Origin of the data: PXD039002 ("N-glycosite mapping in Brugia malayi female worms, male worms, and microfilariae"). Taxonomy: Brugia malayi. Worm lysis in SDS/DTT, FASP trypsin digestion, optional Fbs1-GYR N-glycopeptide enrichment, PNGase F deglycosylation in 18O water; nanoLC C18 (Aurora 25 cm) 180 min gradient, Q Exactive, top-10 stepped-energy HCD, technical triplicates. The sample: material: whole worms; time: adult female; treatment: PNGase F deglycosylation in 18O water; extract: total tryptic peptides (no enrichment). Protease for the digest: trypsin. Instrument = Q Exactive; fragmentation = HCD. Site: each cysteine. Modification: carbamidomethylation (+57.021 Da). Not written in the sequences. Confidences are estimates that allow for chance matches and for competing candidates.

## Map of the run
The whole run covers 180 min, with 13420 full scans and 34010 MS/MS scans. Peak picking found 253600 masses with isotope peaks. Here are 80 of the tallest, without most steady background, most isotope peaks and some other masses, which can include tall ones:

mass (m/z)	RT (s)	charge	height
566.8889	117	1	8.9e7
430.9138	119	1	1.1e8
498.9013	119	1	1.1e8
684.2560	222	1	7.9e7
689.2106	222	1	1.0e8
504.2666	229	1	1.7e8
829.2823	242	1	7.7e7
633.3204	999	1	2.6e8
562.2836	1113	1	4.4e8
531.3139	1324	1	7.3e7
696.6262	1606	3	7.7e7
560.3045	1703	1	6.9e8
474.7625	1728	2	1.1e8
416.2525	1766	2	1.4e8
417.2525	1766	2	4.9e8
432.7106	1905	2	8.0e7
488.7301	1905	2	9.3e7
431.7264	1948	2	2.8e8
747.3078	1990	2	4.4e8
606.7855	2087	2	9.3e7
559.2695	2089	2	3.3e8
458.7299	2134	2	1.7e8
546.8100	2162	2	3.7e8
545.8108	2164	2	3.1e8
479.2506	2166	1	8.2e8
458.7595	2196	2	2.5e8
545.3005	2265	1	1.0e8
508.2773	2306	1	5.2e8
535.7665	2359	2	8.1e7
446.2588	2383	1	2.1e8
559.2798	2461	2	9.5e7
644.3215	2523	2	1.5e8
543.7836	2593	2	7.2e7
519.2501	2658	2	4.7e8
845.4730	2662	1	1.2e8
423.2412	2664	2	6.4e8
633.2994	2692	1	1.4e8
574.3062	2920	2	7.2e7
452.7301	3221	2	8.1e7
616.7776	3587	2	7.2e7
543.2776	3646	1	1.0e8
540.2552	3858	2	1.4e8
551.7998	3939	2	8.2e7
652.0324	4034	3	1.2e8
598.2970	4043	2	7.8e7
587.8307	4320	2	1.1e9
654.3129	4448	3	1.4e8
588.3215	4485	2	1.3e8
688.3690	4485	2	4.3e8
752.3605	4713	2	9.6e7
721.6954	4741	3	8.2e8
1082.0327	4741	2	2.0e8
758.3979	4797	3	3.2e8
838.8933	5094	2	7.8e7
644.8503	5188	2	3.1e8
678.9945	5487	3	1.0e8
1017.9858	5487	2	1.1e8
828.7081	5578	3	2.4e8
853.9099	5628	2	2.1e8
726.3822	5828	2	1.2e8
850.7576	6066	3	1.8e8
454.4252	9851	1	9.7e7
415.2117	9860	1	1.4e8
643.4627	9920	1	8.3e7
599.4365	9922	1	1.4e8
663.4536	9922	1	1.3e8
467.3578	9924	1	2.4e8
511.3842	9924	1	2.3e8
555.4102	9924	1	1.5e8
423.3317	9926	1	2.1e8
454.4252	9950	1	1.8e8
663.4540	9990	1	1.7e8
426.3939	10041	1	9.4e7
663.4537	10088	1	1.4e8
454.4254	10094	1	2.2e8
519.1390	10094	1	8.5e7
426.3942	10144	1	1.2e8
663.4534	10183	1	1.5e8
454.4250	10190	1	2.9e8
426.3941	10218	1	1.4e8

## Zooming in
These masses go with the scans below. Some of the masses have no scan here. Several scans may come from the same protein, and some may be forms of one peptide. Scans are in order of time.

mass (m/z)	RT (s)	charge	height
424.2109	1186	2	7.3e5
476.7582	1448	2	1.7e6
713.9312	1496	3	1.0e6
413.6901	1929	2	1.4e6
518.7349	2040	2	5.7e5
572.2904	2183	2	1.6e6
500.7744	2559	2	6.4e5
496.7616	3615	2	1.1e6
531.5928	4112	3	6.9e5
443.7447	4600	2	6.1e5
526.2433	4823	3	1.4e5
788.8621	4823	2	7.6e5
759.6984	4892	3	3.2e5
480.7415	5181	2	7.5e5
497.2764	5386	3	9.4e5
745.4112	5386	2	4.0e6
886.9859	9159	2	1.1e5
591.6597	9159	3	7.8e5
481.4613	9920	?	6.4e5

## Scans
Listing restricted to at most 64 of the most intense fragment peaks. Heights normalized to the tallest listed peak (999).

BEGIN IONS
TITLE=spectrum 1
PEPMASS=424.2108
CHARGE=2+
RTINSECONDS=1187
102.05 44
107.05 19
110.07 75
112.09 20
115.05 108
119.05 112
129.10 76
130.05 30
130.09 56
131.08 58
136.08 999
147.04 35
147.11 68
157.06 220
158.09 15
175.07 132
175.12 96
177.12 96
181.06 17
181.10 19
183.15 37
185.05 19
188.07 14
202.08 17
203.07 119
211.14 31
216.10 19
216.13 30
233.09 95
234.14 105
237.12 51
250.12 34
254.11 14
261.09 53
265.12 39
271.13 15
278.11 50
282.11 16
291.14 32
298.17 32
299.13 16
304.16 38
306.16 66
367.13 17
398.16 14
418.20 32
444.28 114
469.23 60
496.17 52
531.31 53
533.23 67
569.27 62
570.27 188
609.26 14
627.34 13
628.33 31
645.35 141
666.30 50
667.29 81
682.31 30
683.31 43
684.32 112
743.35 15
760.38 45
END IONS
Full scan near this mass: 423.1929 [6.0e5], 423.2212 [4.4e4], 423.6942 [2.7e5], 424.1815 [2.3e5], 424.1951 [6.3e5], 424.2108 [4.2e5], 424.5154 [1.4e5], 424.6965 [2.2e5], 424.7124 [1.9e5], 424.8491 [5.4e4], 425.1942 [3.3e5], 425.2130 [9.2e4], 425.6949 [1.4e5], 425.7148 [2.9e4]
Potential peptides:
1) SDNSPLSK [confident, 98%]
Source protein: Phosphoglycerate mutase family protein (Bm6322, A0A4E9FJB8)
Fragment matches: y1-H2O 129.10; y1-NH3 130.09; y1 147.11; a2 175.07; b2-H2O 185.05; b2 203.07; y2-H2O 216.13; y2 234.14; SPL internal 298.17; NSP internal 299.13; y4 444.28; y5 531.31; y6-H2O 627.34; y6-NH3 628.33; y6 645.35; y7-NH3 743.35; y7 760.38

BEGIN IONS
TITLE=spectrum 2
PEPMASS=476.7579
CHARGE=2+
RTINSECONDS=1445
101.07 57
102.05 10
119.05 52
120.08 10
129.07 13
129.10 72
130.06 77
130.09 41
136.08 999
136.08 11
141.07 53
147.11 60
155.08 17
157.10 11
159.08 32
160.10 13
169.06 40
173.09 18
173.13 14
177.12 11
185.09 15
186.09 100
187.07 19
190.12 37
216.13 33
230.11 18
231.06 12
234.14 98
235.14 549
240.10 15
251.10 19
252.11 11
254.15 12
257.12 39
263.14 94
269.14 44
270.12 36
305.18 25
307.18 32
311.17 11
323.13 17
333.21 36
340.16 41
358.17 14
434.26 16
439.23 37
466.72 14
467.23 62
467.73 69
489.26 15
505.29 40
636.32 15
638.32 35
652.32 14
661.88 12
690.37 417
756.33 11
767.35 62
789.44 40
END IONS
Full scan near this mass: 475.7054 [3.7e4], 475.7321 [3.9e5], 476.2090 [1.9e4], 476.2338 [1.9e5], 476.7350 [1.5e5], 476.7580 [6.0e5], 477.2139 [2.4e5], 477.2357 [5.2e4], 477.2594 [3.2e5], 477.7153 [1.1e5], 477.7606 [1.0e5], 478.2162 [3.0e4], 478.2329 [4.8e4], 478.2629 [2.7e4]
Potential peptides:
1) YVGQATVSK [confident, 99%]
Source protein: Phosphoglycerate mutase family protein (Bm6322, A0A4E9FJB8)
Fragment matches: immonium Q 101.07; y1-H2O 129.10; y1-NH3 130.09; immonium Y 136.08; y1 147.11; AT-H2O internal 155.08; VG internal 157.10; AT internal 173.09; GQ internal 186.09; y2-H2O 216.13; y2 234.14; a2 235.14; GQA internal 257.12; b2 263.14; y3 333.21; GQAT internal 358.17; y4 434.26; y5 505.29; y7 690.37; y8 789.44

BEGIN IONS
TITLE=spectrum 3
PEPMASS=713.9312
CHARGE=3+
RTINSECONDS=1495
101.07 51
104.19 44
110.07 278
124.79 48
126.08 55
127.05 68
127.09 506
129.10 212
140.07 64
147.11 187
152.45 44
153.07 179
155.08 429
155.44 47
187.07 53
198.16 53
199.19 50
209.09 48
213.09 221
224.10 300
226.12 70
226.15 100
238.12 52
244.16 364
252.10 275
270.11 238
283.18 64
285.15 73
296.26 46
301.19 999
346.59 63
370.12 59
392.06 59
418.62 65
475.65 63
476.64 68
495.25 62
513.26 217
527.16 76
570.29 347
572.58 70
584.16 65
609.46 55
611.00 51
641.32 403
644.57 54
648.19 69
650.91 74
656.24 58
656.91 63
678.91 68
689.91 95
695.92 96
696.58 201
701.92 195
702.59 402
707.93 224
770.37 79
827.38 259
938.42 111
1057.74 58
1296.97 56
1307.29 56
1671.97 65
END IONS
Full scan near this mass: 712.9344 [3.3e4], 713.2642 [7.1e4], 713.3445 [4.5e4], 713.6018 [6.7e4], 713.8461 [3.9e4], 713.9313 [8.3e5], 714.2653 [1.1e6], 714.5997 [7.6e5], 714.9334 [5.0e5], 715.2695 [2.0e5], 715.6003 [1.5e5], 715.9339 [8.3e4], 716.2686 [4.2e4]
Potential peptides: none found

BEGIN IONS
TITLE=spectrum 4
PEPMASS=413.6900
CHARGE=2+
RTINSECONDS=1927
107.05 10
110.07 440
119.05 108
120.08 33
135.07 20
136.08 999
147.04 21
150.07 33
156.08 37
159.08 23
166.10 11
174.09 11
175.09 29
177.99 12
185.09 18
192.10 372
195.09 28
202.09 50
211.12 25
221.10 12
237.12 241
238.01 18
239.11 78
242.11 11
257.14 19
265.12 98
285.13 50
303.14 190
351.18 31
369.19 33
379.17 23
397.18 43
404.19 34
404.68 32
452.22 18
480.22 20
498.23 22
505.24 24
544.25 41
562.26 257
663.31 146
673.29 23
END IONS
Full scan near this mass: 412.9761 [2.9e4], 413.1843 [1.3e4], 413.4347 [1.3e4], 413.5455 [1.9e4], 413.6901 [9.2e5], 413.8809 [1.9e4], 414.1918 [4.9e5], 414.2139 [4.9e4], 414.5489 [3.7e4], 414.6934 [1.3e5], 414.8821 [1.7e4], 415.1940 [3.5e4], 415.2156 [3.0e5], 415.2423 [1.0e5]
Potential peptides:
1) YTGTTHF [confident, 99%]
Source protein: Bm7191 (Bm7191, A0A0I9NBN2)
Fragment matches: immonium H 110.07; immonium F 120.08; immonium Y 136.08; TG internal 159.08; TH-CO internal 211.12; TH-H2O internal 221.10; a2 237.12; TH internal 239.11; b2 265.12; y2-H2O 285.13; y2 303.14; GTTH internal 397.18; y3 404.19; p-H2O²⁺ 404.68; y4 505.24; y5-H2O 544.25; y5 562.26; y6 663.31

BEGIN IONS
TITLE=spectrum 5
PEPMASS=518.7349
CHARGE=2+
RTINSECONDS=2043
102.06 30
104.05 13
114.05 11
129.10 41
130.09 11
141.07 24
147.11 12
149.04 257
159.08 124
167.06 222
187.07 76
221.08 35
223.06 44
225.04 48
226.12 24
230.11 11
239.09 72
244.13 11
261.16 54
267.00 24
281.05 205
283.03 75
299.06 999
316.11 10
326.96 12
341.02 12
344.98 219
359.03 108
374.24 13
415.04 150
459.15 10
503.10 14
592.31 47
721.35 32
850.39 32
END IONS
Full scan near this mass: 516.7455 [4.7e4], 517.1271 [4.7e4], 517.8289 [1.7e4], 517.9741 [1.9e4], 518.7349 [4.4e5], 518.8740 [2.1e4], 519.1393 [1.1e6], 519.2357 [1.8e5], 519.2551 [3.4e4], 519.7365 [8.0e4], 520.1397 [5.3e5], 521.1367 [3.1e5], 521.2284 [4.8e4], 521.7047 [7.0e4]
Potential peptides:
1) DAEESMINK [probable, 90%]
Source protein: Cullin-2 (bma-cul-2, A0A0K0IPN6)
Fragment matches: immonium E 102.06; immonium M 104.05; y1-H2O 129.10; y1-NH3 130.09; y1 147.11; a2 159.08; b2 187.07; y2-NH3 244.13; y2 261.16; b3 316.11; y3 374.24; y5 592.31; y6 721.35; y7 850.39

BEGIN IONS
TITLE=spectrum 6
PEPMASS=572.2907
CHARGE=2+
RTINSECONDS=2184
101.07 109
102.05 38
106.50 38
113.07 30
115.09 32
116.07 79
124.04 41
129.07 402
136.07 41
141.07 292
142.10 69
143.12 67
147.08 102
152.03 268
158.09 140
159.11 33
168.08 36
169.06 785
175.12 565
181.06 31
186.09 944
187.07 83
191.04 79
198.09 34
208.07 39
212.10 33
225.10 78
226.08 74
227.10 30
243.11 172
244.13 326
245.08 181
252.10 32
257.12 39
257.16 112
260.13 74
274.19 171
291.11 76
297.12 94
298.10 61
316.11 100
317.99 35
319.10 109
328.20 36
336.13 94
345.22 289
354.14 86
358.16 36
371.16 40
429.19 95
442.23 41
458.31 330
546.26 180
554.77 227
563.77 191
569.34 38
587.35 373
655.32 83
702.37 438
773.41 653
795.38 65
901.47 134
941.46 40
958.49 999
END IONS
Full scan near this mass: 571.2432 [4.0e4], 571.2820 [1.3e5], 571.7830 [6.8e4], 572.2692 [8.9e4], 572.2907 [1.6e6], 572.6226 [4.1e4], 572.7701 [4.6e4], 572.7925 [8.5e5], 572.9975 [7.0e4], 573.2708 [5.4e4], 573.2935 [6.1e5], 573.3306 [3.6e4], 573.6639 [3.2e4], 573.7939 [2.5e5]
Potential peptides:
1) GQGQADELAVR [confident, 99%]
Source protein: Phosphoglycerate mutase family protein (Bm6322, A0A4E9FJB8)
Fragment matches: immonium Q 101.07; immonium E 102.05; a2 158.09; b2-H2O 168.08; b2-NH3 169.06; y1 175.12; b2 186.09; AD internal 187.07; b3-H2O 225.10; b3-NH3 226.08; b3 243.11; DE internal 245.08; GQA internal 257.12; y2-NH3 257.16; y2 274.19; ADE-H2O internal 298.10; ADE internal 316.11; y3-NH3 328.20; y3 345.22; b4-NH3 354.14; DEL internal 358.16; b4 371.16; ADEL internal 429.19; y8-H2O²⁺ 442.23; y4 458.31; p-NH3²⁺ 563.77; y5-H2O 569.34; y5 587.35; y6 702.37; y7 773.41; y8 901.47; y9-NH3 941.46; y9 958.49

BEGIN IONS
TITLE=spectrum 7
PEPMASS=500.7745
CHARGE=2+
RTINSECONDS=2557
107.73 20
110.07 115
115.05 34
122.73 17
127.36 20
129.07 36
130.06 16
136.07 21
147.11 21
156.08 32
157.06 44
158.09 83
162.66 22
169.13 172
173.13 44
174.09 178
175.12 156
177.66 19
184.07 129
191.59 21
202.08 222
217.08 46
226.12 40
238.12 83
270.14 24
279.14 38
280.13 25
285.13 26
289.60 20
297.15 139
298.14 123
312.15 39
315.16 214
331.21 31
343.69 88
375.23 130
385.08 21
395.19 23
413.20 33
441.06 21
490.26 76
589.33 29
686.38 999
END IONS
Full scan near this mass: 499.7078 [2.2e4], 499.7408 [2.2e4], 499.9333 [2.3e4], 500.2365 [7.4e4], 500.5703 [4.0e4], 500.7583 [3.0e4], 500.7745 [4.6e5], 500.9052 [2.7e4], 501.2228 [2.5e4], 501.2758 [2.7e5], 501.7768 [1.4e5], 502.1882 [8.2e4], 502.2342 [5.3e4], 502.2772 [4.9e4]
Potential peptides:
1) NSIPVDTVR [confident, 99%]
Source protein: Cullin-2 (bma-cul-2, A0A0K0IPN6)
Fragment matches: y1-NH3 158.09; a2 174.09; y1 175.12; b2-H2O 184.07; b2 202.08; DT internal 217.08; b3-H2O 297.15; b3-NH3 298.14; PVD internal 312.15; b3 315.16; y6²⁺ 343.69; y3 375.23; b4-NH3 395.19; PVDT internal 413.20; y4 490.26; y5 589.33; y6 686.38

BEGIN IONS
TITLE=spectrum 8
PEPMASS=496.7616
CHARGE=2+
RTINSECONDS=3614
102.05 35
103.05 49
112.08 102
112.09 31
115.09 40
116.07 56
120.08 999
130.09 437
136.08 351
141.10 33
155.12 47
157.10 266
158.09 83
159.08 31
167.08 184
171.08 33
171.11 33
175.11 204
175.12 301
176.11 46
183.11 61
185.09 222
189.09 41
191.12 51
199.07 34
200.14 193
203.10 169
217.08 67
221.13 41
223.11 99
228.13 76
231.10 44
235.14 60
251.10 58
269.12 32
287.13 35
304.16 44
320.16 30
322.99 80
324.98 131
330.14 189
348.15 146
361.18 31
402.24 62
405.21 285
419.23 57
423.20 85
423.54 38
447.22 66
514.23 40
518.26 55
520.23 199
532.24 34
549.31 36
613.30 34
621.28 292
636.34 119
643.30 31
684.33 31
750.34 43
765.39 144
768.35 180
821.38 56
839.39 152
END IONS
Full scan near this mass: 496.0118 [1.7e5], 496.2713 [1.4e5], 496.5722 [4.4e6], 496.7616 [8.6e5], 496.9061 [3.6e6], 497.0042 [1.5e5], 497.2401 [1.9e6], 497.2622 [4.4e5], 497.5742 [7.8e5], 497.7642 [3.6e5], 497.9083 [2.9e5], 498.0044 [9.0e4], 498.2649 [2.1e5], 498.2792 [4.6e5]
Potential peptides:
1) NLESFGIGR [confident, 99%]
Source protein: Bm7191 (Bm7191, A0A0I9NBN2)
Fragment matches: immonium E 102.05; immonium R-NH3 112.09; immonium F 120.08; y1-NH3 158.09; y1 175.12; a2 200.14; b2 228.13; y4 402.24; y5 549.31; y6 636.34; y7 765.39

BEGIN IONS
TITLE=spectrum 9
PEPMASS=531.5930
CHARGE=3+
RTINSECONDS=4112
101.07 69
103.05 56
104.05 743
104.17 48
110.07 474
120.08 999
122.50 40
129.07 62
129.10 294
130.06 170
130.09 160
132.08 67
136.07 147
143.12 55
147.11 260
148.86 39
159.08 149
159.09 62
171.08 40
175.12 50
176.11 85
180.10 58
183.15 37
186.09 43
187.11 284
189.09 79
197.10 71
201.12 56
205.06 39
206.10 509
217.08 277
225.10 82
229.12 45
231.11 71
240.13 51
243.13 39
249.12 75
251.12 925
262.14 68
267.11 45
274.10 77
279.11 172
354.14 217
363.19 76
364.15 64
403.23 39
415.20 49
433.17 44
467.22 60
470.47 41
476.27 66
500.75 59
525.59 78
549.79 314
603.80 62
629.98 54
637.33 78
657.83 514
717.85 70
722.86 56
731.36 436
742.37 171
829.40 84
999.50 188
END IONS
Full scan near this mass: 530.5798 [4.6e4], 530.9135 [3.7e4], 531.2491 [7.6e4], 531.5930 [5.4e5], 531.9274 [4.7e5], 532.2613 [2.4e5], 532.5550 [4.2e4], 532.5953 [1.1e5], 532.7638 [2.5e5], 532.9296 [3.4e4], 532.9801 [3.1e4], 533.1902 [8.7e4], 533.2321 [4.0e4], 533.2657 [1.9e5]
Potential peptides:
1) MFTDVGLSHELTDK [confident, 99%]
Source protein: Cullin-2 (bma-cul-2, A0A0K0IPN6)
Fragment matches: immonium M 104.05; immonium H 110.07; immonium F 120.08; y1-H2O 129.10; y1-NH3 130.09; y1 147.11; TD-CO internal 189.09; SH-CO internal 197.10; LS internal 201.12; TD internal 217.08; SH internal 225.10; FT-H2O internal 231.11; EL internal 243.13; FT internal 249.12; a2 251.12; y2 262.14; HE internal 267.11; b2 279.11; SHE internal 354.14; y3 363.19; FTD internal 364.15; y7²⁺ 415.20; LSHE internal 467.22; y4 476.27; p-H2O³⁺ 525.59; y10²⁺ 549.79; y12²⁺ 657.83; y13²⁺ 731.36; y6 742.37; y7 829.40; y9 999.50

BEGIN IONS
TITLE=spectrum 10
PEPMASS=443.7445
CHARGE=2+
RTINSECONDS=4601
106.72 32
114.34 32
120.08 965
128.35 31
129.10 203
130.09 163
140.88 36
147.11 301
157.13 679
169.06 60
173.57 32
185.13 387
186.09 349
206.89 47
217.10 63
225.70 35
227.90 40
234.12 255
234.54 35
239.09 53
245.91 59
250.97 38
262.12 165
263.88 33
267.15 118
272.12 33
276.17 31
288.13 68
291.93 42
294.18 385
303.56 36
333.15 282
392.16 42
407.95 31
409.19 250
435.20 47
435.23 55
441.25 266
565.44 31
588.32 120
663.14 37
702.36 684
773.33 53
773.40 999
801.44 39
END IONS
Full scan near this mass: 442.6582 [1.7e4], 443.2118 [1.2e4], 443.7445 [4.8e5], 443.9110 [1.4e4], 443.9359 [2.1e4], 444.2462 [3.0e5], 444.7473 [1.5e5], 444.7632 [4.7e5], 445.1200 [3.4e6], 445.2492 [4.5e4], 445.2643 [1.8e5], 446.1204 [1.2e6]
Potential peptides:
1) IANFFFK [confident, 99%]
Source protein: Bm7191 (Bm7191, A0A0I9NBN2)
Fragment matches: immonium F 120.08; y1-H2O 129.10; y1-NH3 130.09; y1 147.11; a2 157.13; b2 185.13; AN internal 186.09; NF-CO internal 234.12; NF internal 262.12; y2-H2O 276.17; y2 294.18; ANF internal 333.15; NFF internal 409.19; p-NH3²⁺ 435.23; y3 441.25; y4 588.32; y5 702.36; y6 773.40

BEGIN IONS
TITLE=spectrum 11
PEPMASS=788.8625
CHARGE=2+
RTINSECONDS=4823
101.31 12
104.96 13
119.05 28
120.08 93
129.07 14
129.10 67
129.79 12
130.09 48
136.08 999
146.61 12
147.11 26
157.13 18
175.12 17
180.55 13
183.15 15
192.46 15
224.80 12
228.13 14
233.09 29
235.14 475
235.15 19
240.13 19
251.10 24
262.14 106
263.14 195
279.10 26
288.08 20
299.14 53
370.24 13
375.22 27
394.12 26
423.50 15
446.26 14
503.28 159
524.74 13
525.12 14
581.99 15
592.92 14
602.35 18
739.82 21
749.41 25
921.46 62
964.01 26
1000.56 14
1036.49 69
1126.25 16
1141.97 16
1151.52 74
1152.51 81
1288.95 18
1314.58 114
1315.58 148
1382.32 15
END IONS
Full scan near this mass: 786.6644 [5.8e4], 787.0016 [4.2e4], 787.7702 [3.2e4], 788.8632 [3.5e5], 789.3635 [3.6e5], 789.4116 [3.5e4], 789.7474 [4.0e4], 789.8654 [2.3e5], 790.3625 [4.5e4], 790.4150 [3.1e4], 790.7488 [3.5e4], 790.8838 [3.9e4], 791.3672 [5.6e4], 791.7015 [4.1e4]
Potential peptides:
1) VYYDDGDFVGALDK [confident, 99%]
Source protein: Cullin-2 (bma-cul-2, A0A0K0IPN6)
Fragment matches: immonium F 120.08; GA internal 129.07; y1-H2O 129.10; y1-NH3 130.09; immonium Y 136.08; y1 147.11; VGA internal 228.13; a2 235.14; YD-CO internal 251.10; y2 262.14; b2 263.14; YD internal 279.10; DDG internal 288.08; y3 375.22; YDD internal 394.12; y4 446.26; y5 503.28; y6 602.35; y7 749.41; y9 921.46; y10 1036.49; y11 1151.52; y11 isotope 1152.51; y12 1314.58; b12 1315.58

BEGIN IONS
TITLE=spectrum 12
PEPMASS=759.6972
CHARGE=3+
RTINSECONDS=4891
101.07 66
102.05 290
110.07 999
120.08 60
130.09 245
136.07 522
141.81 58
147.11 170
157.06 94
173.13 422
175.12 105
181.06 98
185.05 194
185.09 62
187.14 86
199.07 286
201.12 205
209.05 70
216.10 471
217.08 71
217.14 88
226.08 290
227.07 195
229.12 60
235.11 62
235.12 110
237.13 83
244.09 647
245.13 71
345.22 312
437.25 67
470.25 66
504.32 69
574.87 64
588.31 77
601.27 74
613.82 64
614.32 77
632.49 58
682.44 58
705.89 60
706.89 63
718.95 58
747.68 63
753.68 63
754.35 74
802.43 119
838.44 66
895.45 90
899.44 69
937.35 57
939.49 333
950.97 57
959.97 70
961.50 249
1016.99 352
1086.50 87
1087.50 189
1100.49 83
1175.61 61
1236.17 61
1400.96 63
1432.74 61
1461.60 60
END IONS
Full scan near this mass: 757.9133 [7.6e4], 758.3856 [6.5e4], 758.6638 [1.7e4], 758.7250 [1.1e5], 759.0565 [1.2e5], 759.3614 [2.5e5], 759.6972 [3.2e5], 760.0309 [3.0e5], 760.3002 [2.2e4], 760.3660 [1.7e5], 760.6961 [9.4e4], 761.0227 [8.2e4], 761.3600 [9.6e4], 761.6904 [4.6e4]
Potential peptides:
1) NENEDTYALSTVHTLQDAVR picked at isotope +1 [confident, 99%]
Source protein: Gamma-coat protein (bma-copg-1, A0A0H5S9F9)
Fragment matches: immonium Q 101.07; immonium E 102.05; immonium H 110.07; immonium Y 136.07; LS-CO internal 173.13; y1 175.12; DT-H2O internal 199.07; LS internal 201.12; a2 216.10; DT internal 217.08; b2-H2O 226.08; b2-NH3 227.07; YA internal 235.11; VH internal 237.13; b2 244.09; y3 345.22; y8²⁺ 470.25; y5 588.31; y11²⁺ 613.82; y11²⁺ isotope 614.32; y13²⁺ 705.89; p-NH3³⁺ 753.68; y7 802.43; y16²⁺ 895.45; b8 937.35; y8 939.49; y17-H2O²⁺ 950.97; y17²⁺ 959.97; y18²⁺ 1016.99

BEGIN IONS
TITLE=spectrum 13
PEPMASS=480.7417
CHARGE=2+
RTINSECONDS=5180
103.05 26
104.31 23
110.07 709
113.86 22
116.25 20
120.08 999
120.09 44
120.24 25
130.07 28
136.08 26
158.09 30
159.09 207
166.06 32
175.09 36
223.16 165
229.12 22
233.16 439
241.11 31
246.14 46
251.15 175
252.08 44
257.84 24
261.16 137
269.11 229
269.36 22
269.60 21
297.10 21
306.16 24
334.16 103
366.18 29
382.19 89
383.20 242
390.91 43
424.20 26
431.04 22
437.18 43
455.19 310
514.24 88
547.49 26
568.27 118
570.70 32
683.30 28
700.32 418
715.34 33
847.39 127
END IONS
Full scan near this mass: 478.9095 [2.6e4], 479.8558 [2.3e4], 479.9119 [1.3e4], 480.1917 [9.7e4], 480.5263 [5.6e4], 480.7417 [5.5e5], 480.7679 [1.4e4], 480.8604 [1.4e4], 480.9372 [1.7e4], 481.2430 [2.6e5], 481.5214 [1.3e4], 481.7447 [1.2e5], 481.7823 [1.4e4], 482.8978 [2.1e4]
Potential peptides:
1) IFWMHLN [confident, 99%]
Source protein: Bm7191 (Bm7191, A0A0I9NBN2)
Fragment matches: immonium H 110.07; immonium F 120.08; immonium W 159.09; HL-CO internal 223.16; y2-NH3 229.12; a2 233.16; MH-CO internal 241.11; y2 246.14; HL internal 251.15; b2 261.16; MH internal 269.11; FW-CO internal 306.16; FW internal 334.16; y3-NH3 366.18; MHL internal 382.19; y3 383.20; y6²⁺ 424.20; WMH internal 455.19; y4 514.24; WMHL internal 568.27; y5-NH3 683.30; y5 700.32; b5 715.34; y6 847.39

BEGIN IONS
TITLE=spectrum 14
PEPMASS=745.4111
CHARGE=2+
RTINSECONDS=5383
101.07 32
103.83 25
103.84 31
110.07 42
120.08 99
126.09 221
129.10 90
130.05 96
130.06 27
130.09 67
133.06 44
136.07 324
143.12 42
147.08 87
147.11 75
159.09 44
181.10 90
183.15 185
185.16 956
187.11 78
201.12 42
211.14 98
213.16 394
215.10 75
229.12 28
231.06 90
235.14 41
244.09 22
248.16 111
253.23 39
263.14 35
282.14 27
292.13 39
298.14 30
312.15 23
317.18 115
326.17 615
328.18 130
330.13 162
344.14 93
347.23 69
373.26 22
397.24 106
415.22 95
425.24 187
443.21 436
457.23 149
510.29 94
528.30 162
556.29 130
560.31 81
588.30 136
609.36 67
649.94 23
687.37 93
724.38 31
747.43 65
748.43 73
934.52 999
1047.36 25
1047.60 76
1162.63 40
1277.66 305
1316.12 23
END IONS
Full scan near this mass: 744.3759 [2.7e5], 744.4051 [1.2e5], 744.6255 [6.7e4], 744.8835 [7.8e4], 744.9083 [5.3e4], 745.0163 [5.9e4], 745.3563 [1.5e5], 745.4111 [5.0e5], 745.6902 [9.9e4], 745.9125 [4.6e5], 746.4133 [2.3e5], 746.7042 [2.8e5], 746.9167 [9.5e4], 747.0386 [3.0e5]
Potential peptides:
1) IVDDIPLDVYVTK [confident, 99%]
Source protein: Bm7191 (Bm7191, A0A0I9NBN2)
Fragment matches: y1-H2O 129.10; y1-NH3 130.09; immonium Y 136.07; y1 147.11; IP-CO internal 183.15; a2 185.16; VD-CO internal 187.11; VT internal 201.12; IP internal 211.14; b2 213.16; VD internal 215.10; DI internal 229.12; DD internal 231.06; VY-CO internal 235.14; y2 248.16; VY internal 263.14; DIP internal 326.17; b3 328.18; VDD internal 330.13; DDI internal 344.14; y3 347.23; a4 415.22; PLDV internal 425.24; b4 443.21; y4 510.29; a5 528.30; b5 556.29; PLDVY internal 588.30; y5 609.36; PLDVYV internal 687.37; y6 724.38; b7-H2O 748.43; y8 934.52; y9 1047.60; y10 1162.63; y11 1277.66

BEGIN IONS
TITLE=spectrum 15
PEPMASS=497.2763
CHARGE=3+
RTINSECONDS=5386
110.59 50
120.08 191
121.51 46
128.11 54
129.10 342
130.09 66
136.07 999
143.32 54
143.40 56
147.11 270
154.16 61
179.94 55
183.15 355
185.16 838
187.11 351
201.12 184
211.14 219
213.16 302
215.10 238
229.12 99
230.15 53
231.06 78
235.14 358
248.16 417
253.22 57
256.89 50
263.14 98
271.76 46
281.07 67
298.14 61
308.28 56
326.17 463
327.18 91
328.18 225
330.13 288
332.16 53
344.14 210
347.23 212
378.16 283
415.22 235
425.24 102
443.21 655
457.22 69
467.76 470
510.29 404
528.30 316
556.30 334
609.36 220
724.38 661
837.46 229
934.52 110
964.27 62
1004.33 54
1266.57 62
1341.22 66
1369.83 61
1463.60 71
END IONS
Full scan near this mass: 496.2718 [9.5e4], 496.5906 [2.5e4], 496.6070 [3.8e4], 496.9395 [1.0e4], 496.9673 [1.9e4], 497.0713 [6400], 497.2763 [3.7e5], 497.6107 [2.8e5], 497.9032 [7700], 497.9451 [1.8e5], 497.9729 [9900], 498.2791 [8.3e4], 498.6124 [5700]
The same neutral mass as scan 14, at another charge and at about the same time. The peaks in common include scan 14's b5, y1, y2, y3, y4, y5, y6 and y8.
Potential peptides:
1) IVDDIPLDVYVTK [confident, 99%]
Source protein: Bm7191 (Bm7191, A0A0I9NBN2)
Fragment matches: y1-H2O 129.10; y1-NH3 130.09; immonium Y 136.07; y1 147.11; IP-CO internal 183.15; a2 185.16; VD-CO internal 187.11; VT internal 201.12; IP internal 211.14; b2 213.16; VD internal 215.10; DI internal 229.12; y2-H2O 230.15; DD internal 231.06; VY-CO internal 235.14; y2 248.16; VY internal 263.14; DIP internal 326.17; b3 328.18; VDD internal 330.13; DDI internal 344.14; y3 347.23; DVY internal 378.16; a4 415.22; PLDV internal 425.24; b4 443.21; y8²⁺ 467.76; y4 510.29; a5 528.30; b5 556.30; y5 609.36; y6 724.38; y7 837.46; y8 934.52

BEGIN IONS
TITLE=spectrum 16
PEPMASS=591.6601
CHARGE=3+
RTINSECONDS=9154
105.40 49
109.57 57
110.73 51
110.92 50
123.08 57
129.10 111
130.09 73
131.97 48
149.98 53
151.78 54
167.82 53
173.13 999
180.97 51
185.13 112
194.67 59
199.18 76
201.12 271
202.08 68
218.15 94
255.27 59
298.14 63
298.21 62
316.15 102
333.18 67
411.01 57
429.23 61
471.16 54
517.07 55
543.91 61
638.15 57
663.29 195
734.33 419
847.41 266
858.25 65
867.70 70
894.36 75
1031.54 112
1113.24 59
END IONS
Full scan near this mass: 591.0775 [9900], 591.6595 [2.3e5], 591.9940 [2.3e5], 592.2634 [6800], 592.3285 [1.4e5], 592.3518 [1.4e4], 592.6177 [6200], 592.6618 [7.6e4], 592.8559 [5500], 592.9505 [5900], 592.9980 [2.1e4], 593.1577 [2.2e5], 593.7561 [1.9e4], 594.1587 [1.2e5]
Potential peptides:
1) SIVDTIIAIIAENSDAK [probable, 90%]
Source protein: Gamma-coat protein (bma-copg-1, A0A0H5S9F9)
Fragment matches: y1-H2O 129.10; y1-NH3 130.09; a2 173.13; IA internal 185.13; b2 201.12; NS internal 202.08; y2 218.15; IIA internal 298.21; y3-NH3 316.15; y3 333.18; IVDT internal 429.23; y6 663.29; y7 734.33; y8 847.41; y10 1031.54

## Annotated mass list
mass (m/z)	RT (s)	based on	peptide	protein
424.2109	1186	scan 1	SDNSPLSK	Phosphoglycerate mutase family protein (A0A4E9FJB8)
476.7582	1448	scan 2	YVGQATVSK	Phosphoglycerate mutase family protein (A0A4E9FJB8)
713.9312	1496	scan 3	unlabelled	-
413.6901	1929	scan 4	YTGTTHF	Bm7191 (A0A0I9NBN2)
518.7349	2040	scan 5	DAEESMINK	bma-cul-2
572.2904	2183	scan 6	GQGQADELAVR	Phosphoglycerate mutase family protein (A0A4E9FJB8)
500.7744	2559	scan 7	NSIPVDTVR	bma-cul-2
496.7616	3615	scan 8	NLESFGIGR	Bm7191 (A0A0I9NBN2)
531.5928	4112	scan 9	MFTDVGLSHELTDK	bma-cul-2
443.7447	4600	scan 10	IANFFFK	Bm7191 (A0A0I9NBN2)
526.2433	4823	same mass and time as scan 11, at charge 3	VYYDDGDFVGALDK	bma-cul-2
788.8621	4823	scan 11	VYYDDGDFVGALDK	bma-cul-2
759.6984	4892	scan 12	NENEDTYALSTVHTLQDAVR picked at isotope +1	bma-copg-1
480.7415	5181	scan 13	IFWMHLN	Bm7191 (A0A0I9NBN2)
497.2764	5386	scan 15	IVDDIPLDVYVTK	Bm7191 (A0A0I9NBN2)
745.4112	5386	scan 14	IVDDIPLDVYVTK	Bm7191 (A0A0I9NBN2)
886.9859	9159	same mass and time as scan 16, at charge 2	SIVDTIIAIIAENSDAK	bma-copg-1
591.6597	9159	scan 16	SIVDTIIAIIAENSDAK	bma-copg-1
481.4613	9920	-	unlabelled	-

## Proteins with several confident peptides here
- Scans 1, 2 and 6: 3 peptides of Phosphoglycerate mutase family protein (Bm6322, A0A4E9FJB8). These scans cover residues 33-40, 42-52 and 181-189 of its 218 residues.
- Scans 4, 8, 10, 13, 14 and 15: 5 peptides of Bm7191 (Bm7191, A0A0I9NBN2). These scans cover residues 77-83, 279-285, 375-387, 479-487 and 507-513 of its 641 residues.
- Scans 5, 7, 9 and 11: 4 peptides of Cullin-2 (bma-cul-2, A0A0K0IPN6). These scans cover residues 203-211, 398-411, 494-502 and 518-531 of its 800 residues.
- Scans 12 and 16: 2 peptides of Gamma-coat protein (bma-copg-1, A0A0H5S9F9). These scans cover residues 426-442 and 798-817 of its 892 residues.